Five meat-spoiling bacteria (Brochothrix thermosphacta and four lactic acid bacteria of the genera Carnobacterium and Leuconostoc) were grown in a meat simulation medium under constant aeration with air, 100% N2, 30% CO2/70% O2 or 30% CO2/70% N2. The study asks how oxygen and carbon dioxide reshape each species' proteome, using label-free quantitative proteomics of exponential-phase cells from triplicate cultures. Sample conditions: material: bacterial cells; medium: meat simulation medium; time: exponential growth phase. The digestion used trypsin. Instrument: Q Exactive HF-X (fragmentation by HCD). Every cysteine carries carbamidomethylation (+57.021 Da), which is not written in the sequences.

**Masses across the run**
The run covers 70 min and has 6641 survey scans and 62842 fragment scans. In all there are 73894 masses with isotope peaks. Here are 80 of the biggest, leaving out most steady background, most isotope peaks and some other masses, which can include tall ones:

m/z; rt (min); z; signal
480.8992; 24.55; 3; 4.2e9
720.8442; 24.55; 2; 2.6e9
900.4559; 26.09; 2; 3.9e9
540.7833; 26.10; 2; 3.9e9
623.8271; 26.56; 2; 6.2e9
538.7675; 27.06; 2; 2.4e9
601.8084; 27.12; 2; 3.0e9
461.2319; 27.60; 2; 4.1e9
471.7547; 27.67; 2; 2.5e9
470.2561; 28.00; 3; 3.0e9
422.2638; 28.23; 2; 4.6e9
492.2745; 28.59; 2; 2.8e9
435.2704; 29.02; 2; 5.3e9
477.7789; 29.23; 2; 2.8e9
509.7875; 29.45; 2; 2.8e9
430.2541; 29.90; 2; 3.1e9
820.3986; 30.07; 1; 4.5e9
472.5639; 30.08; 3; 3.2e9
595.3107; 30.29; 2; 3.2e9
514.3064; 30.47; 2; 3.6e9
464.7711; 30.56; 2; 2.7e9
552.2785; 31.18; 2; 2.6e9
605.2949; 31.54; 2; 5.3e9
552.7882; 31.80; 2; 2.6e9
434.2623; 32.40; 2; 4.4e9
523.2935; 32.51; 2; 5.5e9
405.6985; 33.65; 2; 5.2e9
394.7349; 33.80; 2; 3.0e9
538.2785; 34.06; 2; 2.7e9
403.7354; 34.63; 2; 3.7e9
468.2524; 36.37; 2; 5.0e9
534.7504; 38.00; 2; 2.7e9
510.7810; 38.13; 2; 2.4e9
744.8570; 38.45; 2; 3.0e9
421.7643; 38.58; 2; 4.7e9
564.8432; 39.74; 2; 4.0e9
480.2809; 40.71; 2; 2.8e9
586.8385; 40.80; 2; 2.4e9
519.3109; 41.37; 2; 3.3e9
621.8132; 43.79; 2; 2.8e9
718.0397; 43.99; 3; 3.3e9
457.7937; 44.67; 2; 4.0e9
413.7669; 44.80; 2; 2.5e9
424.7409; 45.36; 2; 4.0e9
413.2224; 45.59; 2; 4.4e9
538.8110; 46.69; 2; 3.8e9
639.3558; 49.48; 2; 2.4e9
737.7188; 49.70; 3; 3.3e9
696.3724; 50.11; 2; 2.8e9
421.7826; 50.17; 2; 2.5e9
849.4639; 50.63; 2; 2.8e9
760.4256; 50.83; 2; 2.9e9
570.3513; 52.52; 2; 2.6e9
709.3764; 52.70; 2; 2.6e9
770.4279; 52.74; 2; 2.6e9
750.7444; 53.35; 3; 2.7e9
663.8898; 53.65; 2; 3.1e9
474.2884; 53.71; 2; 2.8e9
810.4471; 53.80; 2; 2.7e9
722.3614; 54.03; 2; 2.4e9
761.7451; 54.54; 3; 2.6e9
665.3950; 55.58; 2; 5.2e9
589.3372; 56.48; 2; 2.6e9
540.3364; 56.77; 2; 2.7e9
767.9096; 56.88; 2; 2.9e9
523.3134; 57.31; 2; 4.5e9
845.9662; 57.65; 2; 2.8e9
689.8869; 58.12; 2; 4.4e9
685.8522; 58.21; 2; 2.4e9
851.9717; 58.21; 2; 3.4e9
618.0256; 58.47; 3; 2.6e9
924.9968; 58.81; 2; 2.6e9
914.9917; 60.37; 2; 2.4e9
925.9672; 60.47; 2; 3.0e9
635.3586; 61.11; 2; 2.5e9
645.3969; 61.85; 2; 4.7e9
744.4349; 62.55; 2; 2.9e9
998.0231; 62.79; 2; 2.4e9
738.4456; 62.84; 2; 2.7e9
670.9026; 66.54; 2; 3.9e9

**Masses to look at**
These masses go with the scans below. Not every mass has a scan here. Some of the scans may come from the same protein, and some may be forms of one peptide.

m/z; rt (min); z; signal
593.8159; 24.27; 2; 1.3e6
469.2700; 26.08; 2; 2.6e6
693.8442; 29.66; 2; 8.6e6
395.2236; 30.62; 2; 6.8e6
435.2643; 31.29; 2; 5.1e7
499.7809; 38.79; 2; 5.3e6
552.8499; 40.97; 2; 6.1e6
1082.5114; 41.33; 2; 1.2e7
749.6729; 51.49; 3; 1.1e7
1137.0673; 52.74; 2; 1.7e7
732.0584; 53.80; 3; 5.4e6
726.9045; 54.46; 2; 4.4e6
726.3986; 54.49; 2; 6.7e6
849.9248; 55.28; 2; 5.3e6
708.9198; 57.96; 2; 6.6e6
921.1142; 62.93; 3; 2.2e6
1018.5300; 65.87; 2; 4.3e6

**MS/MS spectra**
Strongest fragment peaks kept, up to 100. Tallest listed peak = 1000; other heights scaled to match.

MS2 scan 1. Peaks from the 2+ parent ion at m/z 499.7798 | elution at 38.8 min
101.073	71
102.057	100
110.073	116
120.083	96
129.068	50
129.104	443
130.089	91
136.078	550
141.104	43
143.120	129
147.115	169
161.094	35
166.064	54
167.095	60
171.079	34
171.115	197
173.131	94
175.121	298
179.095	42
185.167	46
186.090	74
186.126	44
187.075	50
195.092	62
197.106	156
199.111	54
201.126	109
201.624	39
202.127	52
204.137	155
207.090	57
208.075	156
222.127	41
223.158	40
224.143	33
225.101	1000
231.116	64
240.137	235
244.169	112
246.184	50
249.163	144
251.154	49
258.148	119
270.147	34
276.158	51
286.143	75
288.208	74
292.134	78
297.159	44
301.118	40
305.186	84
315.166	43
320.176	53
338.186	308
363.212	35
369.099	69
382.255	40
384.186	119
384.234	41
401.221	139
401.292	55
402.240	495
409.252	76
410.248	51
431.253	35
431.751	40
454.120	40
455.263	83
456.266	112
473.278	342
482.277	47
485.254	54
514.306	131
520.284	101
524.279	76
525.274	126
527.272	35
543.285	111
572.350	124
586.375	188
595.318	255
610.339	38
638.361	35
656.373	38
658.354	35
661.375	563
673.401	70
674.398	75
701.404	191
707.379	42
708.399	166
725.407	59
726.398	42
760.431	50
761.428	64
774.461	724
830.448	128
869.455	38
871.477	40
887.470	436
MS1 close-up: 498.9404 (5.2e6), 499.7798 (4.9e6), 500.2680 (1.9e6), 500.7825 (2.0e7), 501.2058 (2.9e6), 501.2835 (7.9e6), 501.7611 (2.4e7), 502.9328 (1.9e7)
Best hit: SHLFLPER
Conf.: 0.99
Peaks accounted for:
175.12,y1
401.22,y3
514.31,y4
661.38,y5
774.46,y6
456.27,y7^2+
225.10,b2
338.19,b3
485.25,b4
207.09,b2-H2O
320.18,b3-H2O
197.11,a2
102.06,Imm-E
110.07,Imm-H
120.08,Imm-F

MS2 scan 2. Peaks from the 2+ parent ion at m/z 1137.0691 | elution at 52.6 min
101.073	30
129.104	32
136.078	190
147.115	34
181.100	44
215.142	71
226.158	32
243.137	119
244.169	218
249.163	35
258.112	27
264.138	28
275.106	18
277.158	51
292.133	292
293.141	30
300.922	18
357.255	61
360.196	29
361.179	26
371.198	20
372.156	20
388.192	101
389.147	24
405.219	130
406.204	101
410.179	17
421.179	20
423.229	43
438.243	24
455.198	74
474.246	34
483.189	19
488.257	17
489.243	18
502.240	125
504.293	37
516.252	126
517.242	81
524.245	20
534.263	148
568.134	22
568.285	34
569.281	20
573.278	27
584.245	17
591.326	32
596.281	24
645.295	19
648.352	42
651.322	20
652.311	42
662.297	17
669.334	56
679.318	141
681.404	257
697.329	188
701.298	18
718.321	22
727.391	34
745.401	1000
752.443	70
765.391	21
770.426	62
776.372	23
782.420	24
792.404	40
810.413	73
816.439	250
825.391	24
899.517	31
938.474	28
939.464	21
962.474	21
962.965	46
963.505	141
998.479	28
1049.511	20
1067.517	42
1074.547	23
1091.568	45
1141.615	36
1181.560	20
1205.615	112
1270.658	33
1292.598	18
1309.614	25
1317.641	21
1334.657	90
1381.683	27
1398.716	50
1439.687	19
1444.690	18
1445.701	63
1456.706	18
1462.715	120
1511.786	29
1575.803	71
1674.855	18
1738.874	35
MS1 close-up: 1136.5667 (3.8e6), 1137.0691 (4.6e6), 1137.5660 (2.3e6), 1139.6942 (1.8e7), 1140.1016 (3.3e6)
Best hit: unknown

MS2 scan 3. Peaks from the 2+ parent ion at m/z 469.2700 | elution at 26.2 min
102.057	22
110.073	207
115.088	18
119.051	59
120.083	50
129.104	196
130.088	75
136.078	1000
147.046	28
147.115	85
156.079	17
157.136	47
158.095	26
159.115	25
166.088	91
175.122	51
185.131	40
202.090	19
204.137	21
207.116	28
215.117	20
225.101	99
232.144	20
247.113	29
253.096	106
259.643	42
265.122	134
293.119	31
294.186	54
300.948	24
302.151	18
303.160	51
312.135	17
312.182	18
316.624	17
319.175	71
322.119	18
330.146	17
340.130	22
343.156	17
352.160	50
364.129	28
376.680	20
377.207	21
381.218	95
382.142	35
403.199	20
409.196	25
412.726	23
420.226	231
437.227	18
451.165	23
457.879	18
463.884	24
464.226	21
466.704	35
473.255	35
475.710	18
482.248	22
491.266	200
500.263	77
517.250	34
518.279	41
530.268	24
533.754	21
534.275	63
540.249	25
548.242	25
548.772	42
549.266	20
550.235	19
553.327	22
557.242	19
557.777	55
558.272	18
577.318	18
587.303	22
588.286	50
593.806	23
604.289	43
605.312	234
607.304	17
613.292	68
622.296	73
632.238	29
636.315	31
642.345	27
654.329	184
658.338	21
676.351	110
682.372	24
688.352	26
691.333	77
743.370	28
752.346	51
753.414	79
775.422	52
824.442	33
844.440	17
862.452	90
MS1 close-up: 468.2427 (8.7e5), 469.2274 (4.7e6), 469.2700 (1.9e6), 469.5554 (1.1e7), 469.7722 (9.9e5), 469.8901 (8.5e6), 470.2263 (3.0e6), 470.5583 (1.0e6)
Best hit: LAAEQIHR
Conf.: 0.90
Peaks accounted for:
175.12,y1
312.18,y2
553.33,y4
682.37,y5
753.41,y6
377.21,y6^2+
824.44,y7
412.73,y7^2+
185.13,b2
158.10,y1-NH3
157.14,a2
102.06,Imm-E
110.07,Imm-H
Probable second peptide in the scan: KFSGNAM[+15.9949]YATSGR (3+, m/z 469.23): y2 232.14, y3 319.18, b4 420.23, y5 491.27, b5 534.28, b6 605.31, y6 654.33, b7 752.35

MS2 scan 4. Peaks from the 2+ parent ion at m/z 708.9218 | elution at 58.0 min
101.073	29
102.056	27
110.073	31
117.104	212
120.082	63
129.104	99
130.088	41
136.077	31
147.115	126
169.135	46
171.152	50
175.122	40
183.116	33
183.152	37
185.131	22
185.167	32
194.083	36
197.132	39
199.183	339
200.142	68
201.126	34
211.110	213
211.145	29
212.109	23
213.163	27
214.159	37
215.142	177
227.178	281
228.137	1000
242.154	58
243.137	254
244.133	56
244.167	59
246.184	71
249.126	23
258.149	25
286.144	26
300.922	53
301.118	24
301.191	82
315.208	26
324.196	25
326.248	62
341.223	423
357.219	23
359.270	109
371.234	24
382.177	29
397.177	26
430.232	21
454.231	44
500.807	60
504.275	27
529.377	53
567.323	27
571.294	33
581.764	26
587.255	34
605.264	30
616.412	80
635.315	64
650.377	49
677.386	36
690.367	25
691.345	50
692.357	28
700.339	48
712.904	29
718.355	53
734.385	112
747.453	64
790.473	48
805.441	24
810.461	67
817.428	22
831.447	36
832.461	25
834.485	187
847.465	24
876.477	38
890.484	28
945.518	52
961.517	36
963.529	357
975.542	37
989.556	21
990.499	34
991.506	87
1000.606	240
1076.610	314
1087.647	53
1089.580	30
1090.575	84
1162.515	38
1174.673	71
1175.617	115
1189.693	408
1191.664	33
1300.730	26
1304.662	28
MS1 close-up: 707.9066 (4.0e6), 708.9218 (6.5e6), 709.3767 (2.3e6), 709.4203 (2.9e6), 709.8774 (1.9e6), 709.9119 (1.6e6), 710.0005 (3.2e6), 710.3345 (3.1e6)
Best hit: VQLIESMSGILVK
Conf.: 0.99
Peaks accounted for:
147.12,y1
246.18,y2
359.27,y3
529.38,y5
616.41,y6
747.45,y7
834.49,y8
963.53,y9
1076.61,y10
1189.69,y11
228.14,b2
341.22,b3
129.10,y1-H2O
130.09,y1-NH3
945.52,y9-H2O
1300.73,y12-NH3
650.38,y12-H2O^2+
211.11,b2-NH3
324.20,b3-NH3
200.14,a2
185.17,LV-CO internal
199.18,LI-CO internal
213.16,LV internal
214.16,QL-CO internal
227.18,LI internal
242.15,QL internal
258.15,SGI internal
326.25,ILV internal
371.23,SGIL internal
101.07,Imm-Q
102.06,Imm-E
Probable second peptide in the scan: IEVDNIVMEEVK (2+, m/z 709.37): b2 243.14, y4 504.28, y5 635.32, y6 734.39, y7 847.47, y8 961.52, y10 1175.62, y11 1304.66

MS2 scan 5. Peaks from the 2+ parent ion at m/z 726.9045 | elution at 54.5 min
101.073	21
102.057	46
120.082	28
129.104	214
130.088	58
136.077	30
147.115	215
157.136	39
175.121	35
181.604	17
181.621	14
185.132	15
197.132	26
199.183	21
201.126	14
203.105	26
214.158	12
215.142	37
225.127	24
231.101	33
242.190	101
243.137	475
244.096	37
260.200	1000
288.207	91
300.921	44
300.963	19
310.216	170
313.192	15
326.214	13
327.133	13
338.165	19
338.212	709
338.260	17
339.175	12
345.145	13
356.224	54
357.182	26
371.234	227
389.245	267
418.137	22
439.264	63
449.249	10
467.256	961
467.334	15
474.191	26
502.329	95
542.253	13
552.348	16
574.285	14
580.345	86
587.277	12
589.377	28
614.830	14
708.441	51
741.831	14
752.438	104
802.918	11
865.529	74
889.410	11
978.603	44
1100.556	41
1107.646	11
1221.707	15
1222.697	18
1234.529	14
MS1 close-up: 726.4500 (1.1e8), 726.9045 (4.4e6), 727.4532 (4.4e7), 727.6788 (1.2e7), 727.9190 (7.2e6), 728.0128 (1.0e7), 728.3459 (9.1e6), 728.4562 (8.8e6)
Best hit: TENELIYTSLIR with an M+1 precursor
Conf.: 0.90
Peaks accounted for:
175.12,y1
288.21,y2
589.38,y5
752.44,y6
865.53,y7
978.60,y8
1107.65,y9
1221.71,y10
231.10,b2
345.15,b3
474.19,b4
587.28,b5
327.13,b3-H2O
203.11,a2
102.06,Imm-E
136.08,Imm-Y

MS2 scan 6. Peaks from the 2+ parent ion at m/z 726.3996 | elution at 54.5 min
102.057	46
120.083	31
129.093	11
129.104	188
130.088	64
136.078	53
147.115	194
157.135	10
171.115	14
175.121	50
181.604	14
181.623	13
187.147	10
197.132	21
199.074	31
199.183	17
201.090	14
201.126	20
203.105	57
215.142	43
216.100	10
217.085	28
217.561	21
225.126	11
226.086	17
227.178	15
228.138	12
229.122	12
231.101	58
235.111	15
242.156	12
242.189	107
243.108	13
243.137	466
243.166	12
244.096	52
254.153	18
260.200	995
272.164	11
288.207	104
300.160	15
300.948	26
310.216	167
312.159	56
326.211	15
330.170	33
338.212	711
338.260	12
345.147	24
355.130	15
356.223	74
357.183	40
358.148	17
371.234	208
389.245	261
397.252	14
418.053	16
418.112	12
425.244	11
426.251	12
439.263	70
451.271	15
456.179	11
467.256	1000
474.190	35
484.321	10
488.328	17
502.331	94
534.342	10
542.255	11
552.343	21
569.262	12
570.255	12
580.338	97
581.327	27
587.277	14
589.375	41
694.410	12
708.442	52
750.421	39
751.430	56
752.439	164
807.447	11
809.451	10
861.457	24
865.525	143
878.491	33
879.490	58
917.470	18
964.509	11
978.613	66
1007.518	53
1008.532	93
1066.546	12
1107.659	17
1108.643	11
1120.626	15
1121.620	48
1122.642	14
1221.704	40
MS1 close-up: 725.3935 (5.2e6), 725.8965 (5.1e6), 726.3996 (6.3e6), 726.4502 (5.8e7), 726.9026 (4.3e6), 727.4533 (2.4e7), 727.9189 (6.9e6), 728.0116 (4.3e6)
Best hit: TENELIYTSLIR
Conf.: 0.90
Peaks accounted for:
175.12,y1
288.21,y2
488.33,y4
589.38,y5
752.44,y6
865.53,y7
978.61,y8
1107.66,y9
1221.70,y10
231.10,b2
345.15,b3
474.19,b4
587.28,b5
456.18,b4-H2O
569.26,b5-H2O
570.26,b5-NH3
203.11,a2
102.06,Imm-E
136.08,Imm-Y

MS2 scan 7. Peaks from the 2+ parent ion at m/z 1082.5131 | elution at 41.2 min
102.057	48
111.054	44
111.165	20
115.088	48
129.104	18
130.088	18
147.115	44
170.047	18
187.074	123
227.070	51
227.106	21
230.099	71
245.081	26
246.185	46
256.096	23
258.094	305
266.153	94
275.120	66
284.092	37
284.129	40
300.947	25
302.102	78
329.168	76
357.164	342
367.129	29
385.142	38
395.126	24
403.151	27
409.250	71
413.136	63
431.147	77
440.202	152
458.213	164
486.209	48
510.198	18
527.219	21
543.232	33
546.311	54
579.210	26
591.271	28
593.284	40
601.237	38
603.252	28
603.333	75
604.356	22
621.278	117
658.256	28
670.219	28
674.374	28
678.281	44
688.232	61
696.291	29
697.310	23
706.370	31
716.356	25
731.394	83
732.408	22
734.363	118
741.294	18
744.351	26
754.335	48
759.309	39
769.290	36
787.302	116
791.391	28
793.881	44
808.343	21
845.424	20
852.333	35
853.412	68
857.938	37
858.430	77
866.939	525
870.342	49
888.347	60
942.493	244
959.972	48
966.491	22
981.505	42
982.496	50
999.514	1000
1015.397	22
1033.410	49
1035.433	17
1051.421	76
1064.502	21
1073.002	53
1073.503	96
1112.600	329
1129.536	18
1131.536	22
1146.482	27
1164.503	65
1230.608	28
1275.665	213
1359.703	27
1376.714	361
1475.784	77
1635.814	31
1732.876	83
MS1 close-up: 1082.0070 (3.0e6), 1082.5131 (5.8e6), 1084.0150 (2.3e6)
Best hit: no reliable match

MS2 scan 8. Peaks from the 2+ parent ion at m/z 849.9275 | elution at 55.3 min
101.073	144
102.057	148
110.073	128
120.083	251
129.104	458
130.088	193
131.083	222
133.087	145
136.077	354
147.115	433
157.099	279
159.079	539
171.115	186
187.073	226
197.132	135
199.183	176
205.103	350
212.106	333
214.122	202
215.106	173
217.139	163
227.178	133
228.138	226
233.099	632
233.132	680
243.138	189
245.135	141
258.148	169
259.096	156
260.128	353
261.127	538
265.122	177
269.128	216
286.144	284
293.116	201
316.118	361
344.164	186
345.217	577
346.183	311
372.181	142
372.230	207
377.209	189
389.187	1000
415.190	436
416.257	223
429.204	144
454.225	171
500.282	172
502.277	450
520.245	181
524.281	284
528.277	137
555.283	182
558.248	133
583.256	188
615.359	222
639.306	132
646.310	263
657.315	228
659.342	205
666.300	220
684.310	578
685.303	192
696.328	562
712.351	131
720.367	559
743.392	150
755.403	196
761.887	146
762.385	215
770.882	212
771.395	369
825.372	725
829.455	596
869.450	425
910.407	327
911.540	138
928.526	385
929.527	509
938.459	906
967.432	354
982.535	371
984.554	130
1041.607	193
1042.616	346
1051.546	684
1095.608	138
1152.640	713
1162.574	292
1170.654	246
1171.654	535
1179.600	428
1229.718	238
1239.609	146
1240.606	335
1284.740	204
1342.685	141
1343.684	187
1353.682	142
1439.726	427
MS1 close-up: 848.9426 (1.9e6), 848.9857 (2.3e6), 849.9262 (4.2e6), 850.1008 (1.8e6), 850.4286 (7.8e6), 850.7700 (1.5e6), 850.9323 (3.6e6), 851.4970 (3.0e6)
Best hit: SATPYQLIEGDFTEK
Conf.: 0.99
Peaks accounted for:
147.12,y1
377.21,y3
524.28,y4
639.31,y5
696.33,y6
825.37,y7
938.46,y8
1051.55,y9
1179.60,y10
1439.73,y12
720.37,y12^2+
159.08,b2
260.13,b3
520.25,b5
129.10,y1-H2O
130.09,y1-NH3
258.15,y2-H2O
1162.57,y10-NH3
761.89,y13-H2O^2+
131.08,a2
389.19,PYQ internal
615.36,PYQLI internal
101.07,Imm-Q
102.06,Imm-E
120.08,Imm-F
136.08,Imm-Y
762.39,y13-H2O^2+ M+1
Probable second peptide in the scan: VGEEIEIVGINEAPTK (2+, m/z 849.47): b2 157.10, b3 286.14, y3 345.22, b4 415.19, y4 416.26, b5 528.28, b6 657.32, y6 659.34, y8 829.46, y9 928.53, y10 1041.61, y11 1170.65

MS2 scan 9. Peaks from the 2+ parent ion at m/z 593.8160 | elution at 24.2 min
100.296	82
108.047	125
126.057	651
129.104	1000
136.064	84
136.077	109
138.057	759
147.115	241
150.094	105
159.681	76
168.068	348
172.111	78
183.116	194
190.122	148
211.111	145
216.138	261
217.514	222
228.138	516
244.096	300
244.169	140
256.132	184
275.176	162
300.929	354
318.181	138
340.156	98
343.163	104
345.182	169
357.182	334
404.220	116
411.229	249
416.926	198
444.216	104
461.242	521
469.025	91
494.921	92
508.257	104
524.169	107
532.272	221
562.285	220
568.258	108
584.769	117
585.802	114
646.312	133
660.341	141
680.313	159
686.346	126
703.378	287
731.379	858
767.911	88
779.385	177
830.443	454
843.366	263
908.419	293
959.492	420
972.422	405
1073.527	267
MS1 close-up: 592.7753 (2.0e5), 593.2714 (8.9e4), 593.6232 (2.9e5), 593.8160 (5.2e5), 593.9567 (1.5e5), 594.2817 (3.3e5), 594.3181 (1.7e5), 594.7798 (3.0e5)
Best hit: INEVAQQEQK
Conf.: 0.99
Peaks accounted for:
147.12,y1
275.18,y2
404.22,y3
660.34,y5
731.38,y6
830.44,y7
959.49,y8
1073.53,y9
228.14,b2
357.18,b3
129.10,y1-H2O
211.11,b2-NH3
340.16,b3-NH3

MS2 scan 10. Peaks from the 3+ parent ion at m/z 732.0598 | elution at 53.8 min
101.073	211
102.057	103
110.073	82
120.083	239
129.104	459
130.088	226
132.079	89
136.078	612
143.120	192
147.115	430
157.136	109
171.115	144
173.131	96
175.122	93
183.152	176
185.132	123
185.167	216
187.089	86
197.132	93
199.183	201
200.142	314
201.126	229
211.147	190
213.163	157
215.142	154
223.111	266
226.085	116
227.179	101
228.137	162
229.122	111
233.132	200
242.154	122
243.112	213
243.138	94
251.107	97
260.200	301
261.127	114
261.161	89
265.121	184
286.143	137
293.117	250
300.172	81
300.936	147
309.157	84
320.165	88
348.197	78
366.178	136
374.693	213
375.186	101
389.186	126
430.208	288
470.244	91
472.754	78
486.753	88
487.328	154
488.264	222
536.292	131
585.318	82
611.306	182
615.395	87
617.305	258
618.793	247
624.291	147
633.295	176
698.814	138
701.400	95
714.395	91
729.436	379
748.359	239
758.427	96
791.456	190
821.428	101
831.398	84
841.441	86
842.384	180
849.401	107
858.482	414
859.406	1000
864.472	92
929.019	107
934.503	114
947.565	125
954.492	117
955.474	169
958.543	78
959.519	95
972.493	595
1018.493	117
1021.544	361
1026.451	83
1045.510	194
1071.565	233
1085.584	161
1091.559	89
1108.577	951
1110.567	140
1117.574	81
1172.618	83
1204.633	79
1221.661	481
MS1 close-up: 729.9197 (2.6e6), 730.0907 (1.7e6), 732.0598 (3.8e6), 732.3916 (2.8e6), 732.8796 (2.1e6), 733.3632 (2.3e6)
Best hit: KMDIENQIISYENQNILK with an M+1 precursor
Conf.: 0.99
Peaks accounted for:
147.12,y1
260.20,y2
487.33,y4
615.40,y5
729.44,y6
858.48,y7
1021.54,y8
1108.58,y9
1221.66,y10
488.26,b4
617.31,b5
309.16,b5^2+
366.18,b6^2+
859.41,b7
430.21,b7^2+
972.49,b8
486.75,b8^2+
1085.58,b9
1172.62,b10
129.10,y1-H2O
130.09,y1-NH3
1091.56,y9-NH3
1204.63,y10-NH3
470.24,b4-H2O
842.38,b7-NH3
954.49,b8-H2O
955.47,b8-NH3
173.13,IS-CO internal
199.18,II-CO internal
200.14,NI-CO internal
201.13,IS internal
215.14,IE-CO internal
223.11,SY-CO internal
227.18,II internal
228.14,NI internal
229.12,DI internal
242.15,QI internal
243.11,NQ internal
243.14,IE internal
251.11,SY internal
265.12,YE-CO internal
293.12,YE internal
101.07,Imm-Q
102.06,Imm-E
136.08,Imm-Y

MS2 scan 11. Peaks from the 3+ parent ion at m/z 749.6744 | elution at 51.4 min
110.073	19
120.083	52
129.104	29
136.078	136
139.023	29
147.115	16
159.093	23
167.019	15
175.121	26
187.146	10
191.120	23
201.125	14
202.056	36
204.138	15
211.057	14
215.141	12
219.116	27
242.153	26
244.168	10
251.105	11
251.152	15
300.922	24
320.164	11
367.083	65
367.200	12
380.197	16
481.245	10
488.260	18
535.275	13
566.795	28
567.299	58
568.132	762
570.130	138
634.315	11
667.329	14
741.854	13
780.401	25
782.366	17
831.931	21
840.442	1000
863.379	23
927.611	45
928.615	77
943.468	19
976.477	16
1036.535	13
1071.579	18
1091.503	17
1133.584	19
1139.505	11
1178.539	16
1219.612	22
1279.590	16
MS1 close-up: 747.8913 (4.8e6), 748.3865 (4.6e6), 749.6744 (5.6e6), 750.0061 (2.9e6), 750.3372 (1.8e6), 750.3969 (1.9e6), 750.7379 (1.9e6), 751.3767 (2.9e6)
Best hit: unassigned

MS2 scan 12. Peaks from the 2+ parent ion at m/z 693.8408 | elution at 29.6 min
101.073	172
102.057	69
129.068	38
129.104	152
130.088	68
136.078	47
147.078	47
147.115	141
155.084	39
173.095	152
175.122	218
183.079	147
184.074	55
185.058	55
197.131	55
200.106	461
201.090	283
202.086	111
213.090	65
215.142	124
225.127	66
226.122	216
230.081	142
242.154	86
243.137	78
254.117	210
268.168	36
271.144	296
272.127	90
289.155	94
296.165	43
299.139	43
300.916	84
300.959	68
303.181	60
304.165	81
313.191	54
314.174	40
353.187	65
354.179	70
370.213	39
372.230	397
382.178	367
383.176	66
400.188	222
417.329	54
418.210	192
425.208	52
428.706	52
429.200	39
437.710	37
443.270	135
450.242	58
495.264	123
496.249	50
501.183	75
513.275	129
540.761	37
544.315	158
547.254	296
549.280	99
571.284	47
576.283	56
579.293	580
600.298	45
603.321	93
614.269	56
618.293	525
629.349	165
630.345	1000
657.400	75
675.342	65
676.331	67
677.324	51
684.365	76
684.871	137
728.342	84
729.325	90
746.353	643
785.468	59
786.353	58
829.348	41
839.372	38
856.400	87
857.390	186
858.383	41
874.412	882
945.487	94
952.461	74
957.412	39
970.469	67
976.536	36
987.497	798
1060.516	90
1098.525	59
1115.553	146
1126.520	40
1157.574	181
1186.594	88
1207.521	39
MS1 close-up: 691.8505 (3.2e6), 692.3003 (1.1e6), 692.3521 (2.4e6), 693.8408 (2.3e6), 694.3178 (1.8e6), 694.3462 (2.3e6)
Best hit: EAAQLQQAENER
Conf.: 0.99
Peaks accounted for:
175.12,y1
304.17,y2
418.21,y3
547.25,y4
618.29,y5
746.35,y6
874.41,y7
437.71,y7^2+
987.50,y8
1115.55,y9
1186.59,y10
201.09,b2
272.13,b3
400.19,b4
513.28,b5
728.34,y6-H2O
729.33,y6-NH3
856.40,y7-H2O
857.39,y7-NH3
428.71,y7-H2O^2+
429.20,y7-NH3^2+
970.47,y8-NH3
1098.53,y9-NH3
549.28,y9-H2O^2+
183.08,b2-H2O
254.12,b3-H2O
382.18,b4-H2O
495.26,b5-H2O
496.25,b5-NH3
102.06,a1
173.10,a2
200.11,AQ internal
242.15,QL internal
271.14,AAQ internal
313.19,AQL internal
370.21,QLQ internal
101.07,Imm-Q
Probable second peptide in the scan: NDPDCQITAPQK (2+, m/z 693.83): y1 147.12, b2 230.08, y3 372.23, y4 443.27, y5 544.32, y6 657.40, y8 945.49, y9 1060.52, y10 1157.57

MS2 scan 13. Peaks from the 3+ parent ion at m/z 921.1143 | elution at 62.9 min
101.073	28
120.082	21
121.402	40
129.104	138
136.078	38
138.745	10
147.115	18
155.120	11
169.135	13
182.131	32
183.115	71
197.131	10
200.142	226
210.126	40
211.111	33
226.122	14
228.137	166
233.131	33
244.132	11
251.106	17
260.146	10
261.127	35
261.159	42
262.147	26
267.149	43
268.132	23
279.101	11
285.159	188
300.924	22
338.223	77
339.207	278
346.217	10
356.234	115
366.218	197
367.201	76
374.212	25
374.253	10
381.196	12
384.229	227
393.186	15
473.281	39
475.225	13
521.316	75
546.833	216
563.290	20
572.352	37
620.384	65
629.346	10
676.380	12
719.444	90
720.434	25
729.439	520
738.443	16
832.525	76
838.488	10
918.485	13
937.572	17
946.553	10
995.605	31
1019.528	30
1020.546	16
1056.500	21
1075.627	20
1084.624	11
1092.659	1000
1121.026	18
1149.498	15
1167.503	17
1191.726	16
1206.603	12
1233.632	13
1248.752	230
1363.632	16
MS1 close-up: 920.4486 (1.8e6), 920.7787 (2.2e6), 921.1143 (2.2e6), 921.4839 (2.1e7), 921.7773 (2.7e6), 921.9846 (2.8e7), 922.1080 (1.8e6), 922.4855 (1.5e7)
Best hit: DYYFHPAWSPVYDVTNQLGLMKD with an M+2 precursor
Conf.: 0.90
Peaks accounted for:
262.15,y2
393.19,y3
563.29,y5
676.38,y6
918.49,y8
1019.53,y9
1233.63,y11
279.10,b2
1167.50,b9
1363.63,b11
244.13,y2-H2O
1149.50,b9-H2O
251.11,a2
101.07,Imm-Q
120.08,Imm-F
136.08,Imm-Y

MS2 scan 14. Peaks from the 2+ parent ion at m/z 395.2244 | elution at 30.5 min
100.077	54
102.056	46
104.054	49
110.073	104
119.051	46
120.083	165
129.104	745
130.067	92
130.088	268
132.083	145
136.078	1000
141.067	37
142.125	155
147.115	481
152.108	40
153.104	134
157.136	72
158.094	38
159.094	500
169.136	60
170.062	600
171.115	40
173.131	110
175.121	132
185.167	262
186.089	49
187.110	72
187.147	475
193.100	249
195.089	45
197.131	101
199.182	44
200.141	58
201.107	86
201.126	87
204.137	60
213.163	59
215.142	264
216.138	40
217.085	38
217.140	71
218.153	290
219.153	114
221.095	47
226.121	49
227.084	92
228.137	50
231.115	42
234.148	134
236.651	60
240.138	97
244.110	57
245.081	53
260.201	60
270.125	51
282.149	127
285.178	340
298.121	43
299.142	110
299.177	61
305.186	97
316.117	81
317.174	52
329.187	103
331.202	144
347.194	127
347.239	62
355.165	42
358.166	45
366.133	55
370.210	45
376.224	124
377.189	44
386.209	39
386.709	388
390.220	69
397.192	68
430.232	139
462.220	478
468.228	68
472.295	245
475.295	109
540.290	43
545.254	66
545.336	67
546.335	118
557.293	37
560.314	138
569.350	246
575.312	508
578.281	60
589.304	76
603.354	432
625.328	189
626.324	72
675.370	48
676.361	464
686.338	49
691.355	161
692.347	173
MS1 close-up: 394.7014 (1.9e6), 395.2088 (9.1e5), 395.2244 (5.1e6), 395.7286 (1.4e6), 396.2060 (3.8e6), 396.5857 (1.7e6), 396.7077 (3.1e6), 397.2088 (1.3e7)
Best hit: WGAVAASK
Conf.: 0.90
Peaks accounted for:
147.12,y1
234.15,y2
305.19,y3
376.22,y4
475.30,y5
546.34,y6
603.35,y7
244.11,b2
129.10,y1-H2O
130.09,y1-NH3
216.14,y2-H2O
386.71,p-NH3^2+
159.09,Imm-W

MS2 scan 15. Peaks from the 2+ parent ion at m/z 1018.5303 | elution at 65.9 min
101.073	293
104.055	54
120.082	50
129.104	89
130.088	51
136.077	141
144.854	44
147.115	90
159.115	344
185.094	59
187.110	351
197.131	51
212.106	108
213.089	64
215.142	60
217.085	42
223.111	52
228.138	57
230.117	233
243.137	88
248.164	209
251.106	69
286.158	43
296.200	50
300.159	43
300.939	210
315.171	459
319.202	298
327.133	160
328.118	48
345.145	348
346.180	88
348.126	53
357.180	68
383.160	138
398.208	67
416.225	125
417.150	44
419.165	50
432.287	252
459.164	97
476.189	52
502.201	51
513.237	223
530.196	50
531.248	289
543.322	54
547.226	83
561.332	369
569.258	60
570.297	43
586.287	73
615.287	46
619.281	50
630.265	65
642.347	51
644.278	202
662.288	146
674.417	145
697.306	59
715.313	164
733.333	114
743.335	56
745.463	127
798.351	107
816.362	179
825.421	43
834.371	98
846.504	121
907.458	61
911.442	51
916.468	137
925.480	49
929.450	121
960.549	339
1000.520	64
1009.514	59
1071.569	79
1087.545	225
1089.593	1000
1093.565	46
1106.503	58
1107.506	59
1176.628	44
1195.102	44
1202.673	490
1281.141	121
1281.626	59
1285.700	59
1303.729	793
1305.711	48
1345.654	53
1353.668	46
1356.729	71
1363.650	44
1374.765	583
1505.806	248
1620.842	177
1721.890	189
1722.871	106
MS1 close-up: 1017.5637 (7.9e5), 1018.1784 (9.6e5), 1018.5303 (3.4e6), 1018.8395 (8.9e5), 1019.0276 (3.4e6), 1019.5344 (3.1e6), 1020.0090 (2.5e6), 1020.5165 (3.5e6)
Best hit: SVQTDMATIENTAIELATK
Conf.: 0.99
Peaks accounted for:
147.12,y1
248.16,y2
319.20,y3
432.29,y4
561.33,y5
674.42,y6
846.50,y8
960.55,y9
1089.59,y10
1202.67,y11
1303.73,y12
1374.77,y13
1505.81,y14
1620.84,y15
1721.89,y16
925.48,y17^2+
187.11,b2
315.17,b3
531.25,b5
662.29,b6
733.33,b7
834.37,b8
129.10,y1-H2O
130.09,y1-NH3
543.32,y5-H2O
916.47,y17-H2O^2+
398.21,b4-H2O
513.24,b5-H2O
644.28,b6-H2O
715.31,b7-H2O
816.36,b8-H2O
929.45,b9-H2O
159.12,a2
1009.51,p-H2O^2+
197.13,TI-H2O internal
212.11,QT-H2O internal
215.14,TI internal
217.09,TD internal
228.14,VQ internal
230.12,QT internal
243.14,IE internal
327.13,QTD-H2O internal
345.15,QTD internal
348.13,TDM internal
357.18,IEN internal
419.17,TDMA internal
476.19,QTDM internal
101.07,Imm-Q
104.06,Imm-M

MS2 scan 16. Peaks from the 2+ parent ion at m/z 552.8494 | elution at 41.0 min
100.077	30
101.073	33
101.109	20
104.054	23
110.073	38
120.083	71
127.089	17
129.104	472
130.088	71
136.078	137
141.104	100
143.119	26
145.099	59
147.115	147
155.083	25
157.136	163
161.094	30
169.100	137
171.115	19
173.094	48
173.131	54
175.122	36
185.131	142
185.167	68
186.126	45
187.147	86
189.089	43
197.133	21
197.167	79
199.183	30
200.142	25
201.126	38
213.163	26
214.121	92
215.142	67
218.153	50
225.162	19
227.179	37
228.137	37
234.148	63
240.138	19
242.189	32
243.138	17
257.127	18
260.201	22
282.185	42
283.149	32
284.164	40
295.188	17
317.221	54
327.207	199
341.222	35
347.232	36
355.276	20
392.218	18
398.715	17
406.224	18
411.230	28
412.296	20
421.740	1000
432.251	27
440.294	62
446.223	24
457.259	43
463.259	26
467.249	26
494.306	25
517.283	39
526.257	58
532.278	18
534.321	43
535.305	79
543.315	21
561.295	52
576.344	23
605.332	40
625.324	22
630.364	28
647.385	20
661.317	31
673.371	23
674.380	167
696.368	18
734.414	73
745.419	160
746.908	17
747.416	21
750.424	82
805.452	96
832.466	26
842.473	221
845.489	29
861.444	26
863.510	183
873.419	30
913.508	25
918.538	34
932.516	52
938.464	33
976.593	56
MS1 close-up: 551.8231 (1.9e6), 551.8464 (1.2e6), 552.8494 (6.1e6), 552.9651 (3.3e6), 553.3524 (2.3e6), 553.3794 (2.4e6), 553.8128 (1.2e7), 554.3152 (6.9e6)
Best hit: KILGAQFISK
Conf.: 0.90
Peaks accounted for:
147.12,y1
234.15,y2
347.23,y3
494.31,y4
750.42,y7
863.51,y8
976.59,y9
242.19,b2
355.28,b3
412.30,b4
129.10,y1-H2O
130.09,y1-NH3
605.33,y5-NH3
845.49,y8-H2O
225.16,b2-NH3
101.11,a1
101.07,Imm-Q
120.08,Imm-F
Probable second peptide in the scan: TSIASAIAGSTK (2+, m/z 553.81): b2 189.09, y4 392.22, y5 463.26, y6 576.34, y7 647.39, y8 734.41, y9 805.45, y10 918.54

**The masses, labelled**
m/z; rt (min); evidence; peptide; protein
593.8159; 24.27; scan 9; INEVAQQEQK; NlpC/P60 family protein (A0AAW9K0P7)
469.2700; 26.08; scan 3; LAAEQIHR; LacI family DNA-binding transcriptional regulator (A0AAW9JN13)
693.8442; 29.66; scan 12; EAAQLQQAENER; NlpC/P60 family protein (A0AAW9K0P7)
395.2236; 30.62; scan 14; WGAVAASK; LacI family DNA-binding transcriptional regulator (A0AAW9JN13)
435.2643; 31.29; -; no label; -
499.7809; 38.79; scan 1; SHLFLPER; LacI family DNA-binding transcriptional regulator (A0AAW9JN13)
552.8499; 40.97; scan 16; KILGAQFISK; FAD-dependent oxidoreductase (A0AAW9JTF6)
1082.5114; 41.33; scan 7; no label; -
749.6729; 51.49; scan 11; no label; -
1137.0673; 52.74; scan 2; no label; -
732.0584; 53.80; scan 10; KMDIENQIISYENQNILK with an M+1 precursor; FAD-dependent oxidoreductase (A0AAW9JTF6)
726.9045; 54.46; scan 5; TENELIYTSLIR with an M+1 precursor; LacI family DNA-binding transcriptional regulator (A0AAW9JN13)
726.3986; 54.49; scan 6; TENELIYTSLIR; LacI family DNA-binding transcriptional regulator (A0AAW9JN13)
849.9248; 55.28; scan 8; SATPYQLIEGDFTEK; LacI family DNA-binding transcriptional regulator (A0AAW9JN13)
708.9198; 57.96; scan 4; VQLIESMSGILVK; FAD-dependent oxidoreductase (A0AAW9JTF6)
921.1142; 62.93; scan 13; DYYFHPAWSPVYDVTNQLGLMKD with an M+2 precursor; FAD-dependent oxidoreductase (A0AAW9JTF6)
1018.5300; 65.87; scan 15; SVQTDMATIENTAIELATK; NlpC/P60 family protein (A0AAW9K0P7)

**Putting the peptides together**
- Scans 1, 3, 5, 6, 8 and 14: 5 peptides of LacI family DNA-binding transcriptional regulator (RAK27_03970, A0AAW9JN13). These scans cover residues 100-107, 198-212, 216-223, 285-292 and 302-313 of its 323 residues.
- Scans 4, 10, 13 and 16: 4 peptides of FAD-dependent oxidoreductase (RAK27_14240, A0AAW9JTF6). These scans cover residues 81-98, 171-183, 378-387 and 414-436 of its 436 residues.
- Scans 9, 12 and 15: 3 peptides of NlpC/P60 family protein (RAK27_11620, A0AAW9K0P7). These scans cover residues 41-50, 57-75 and 222-233 of its 431 residues.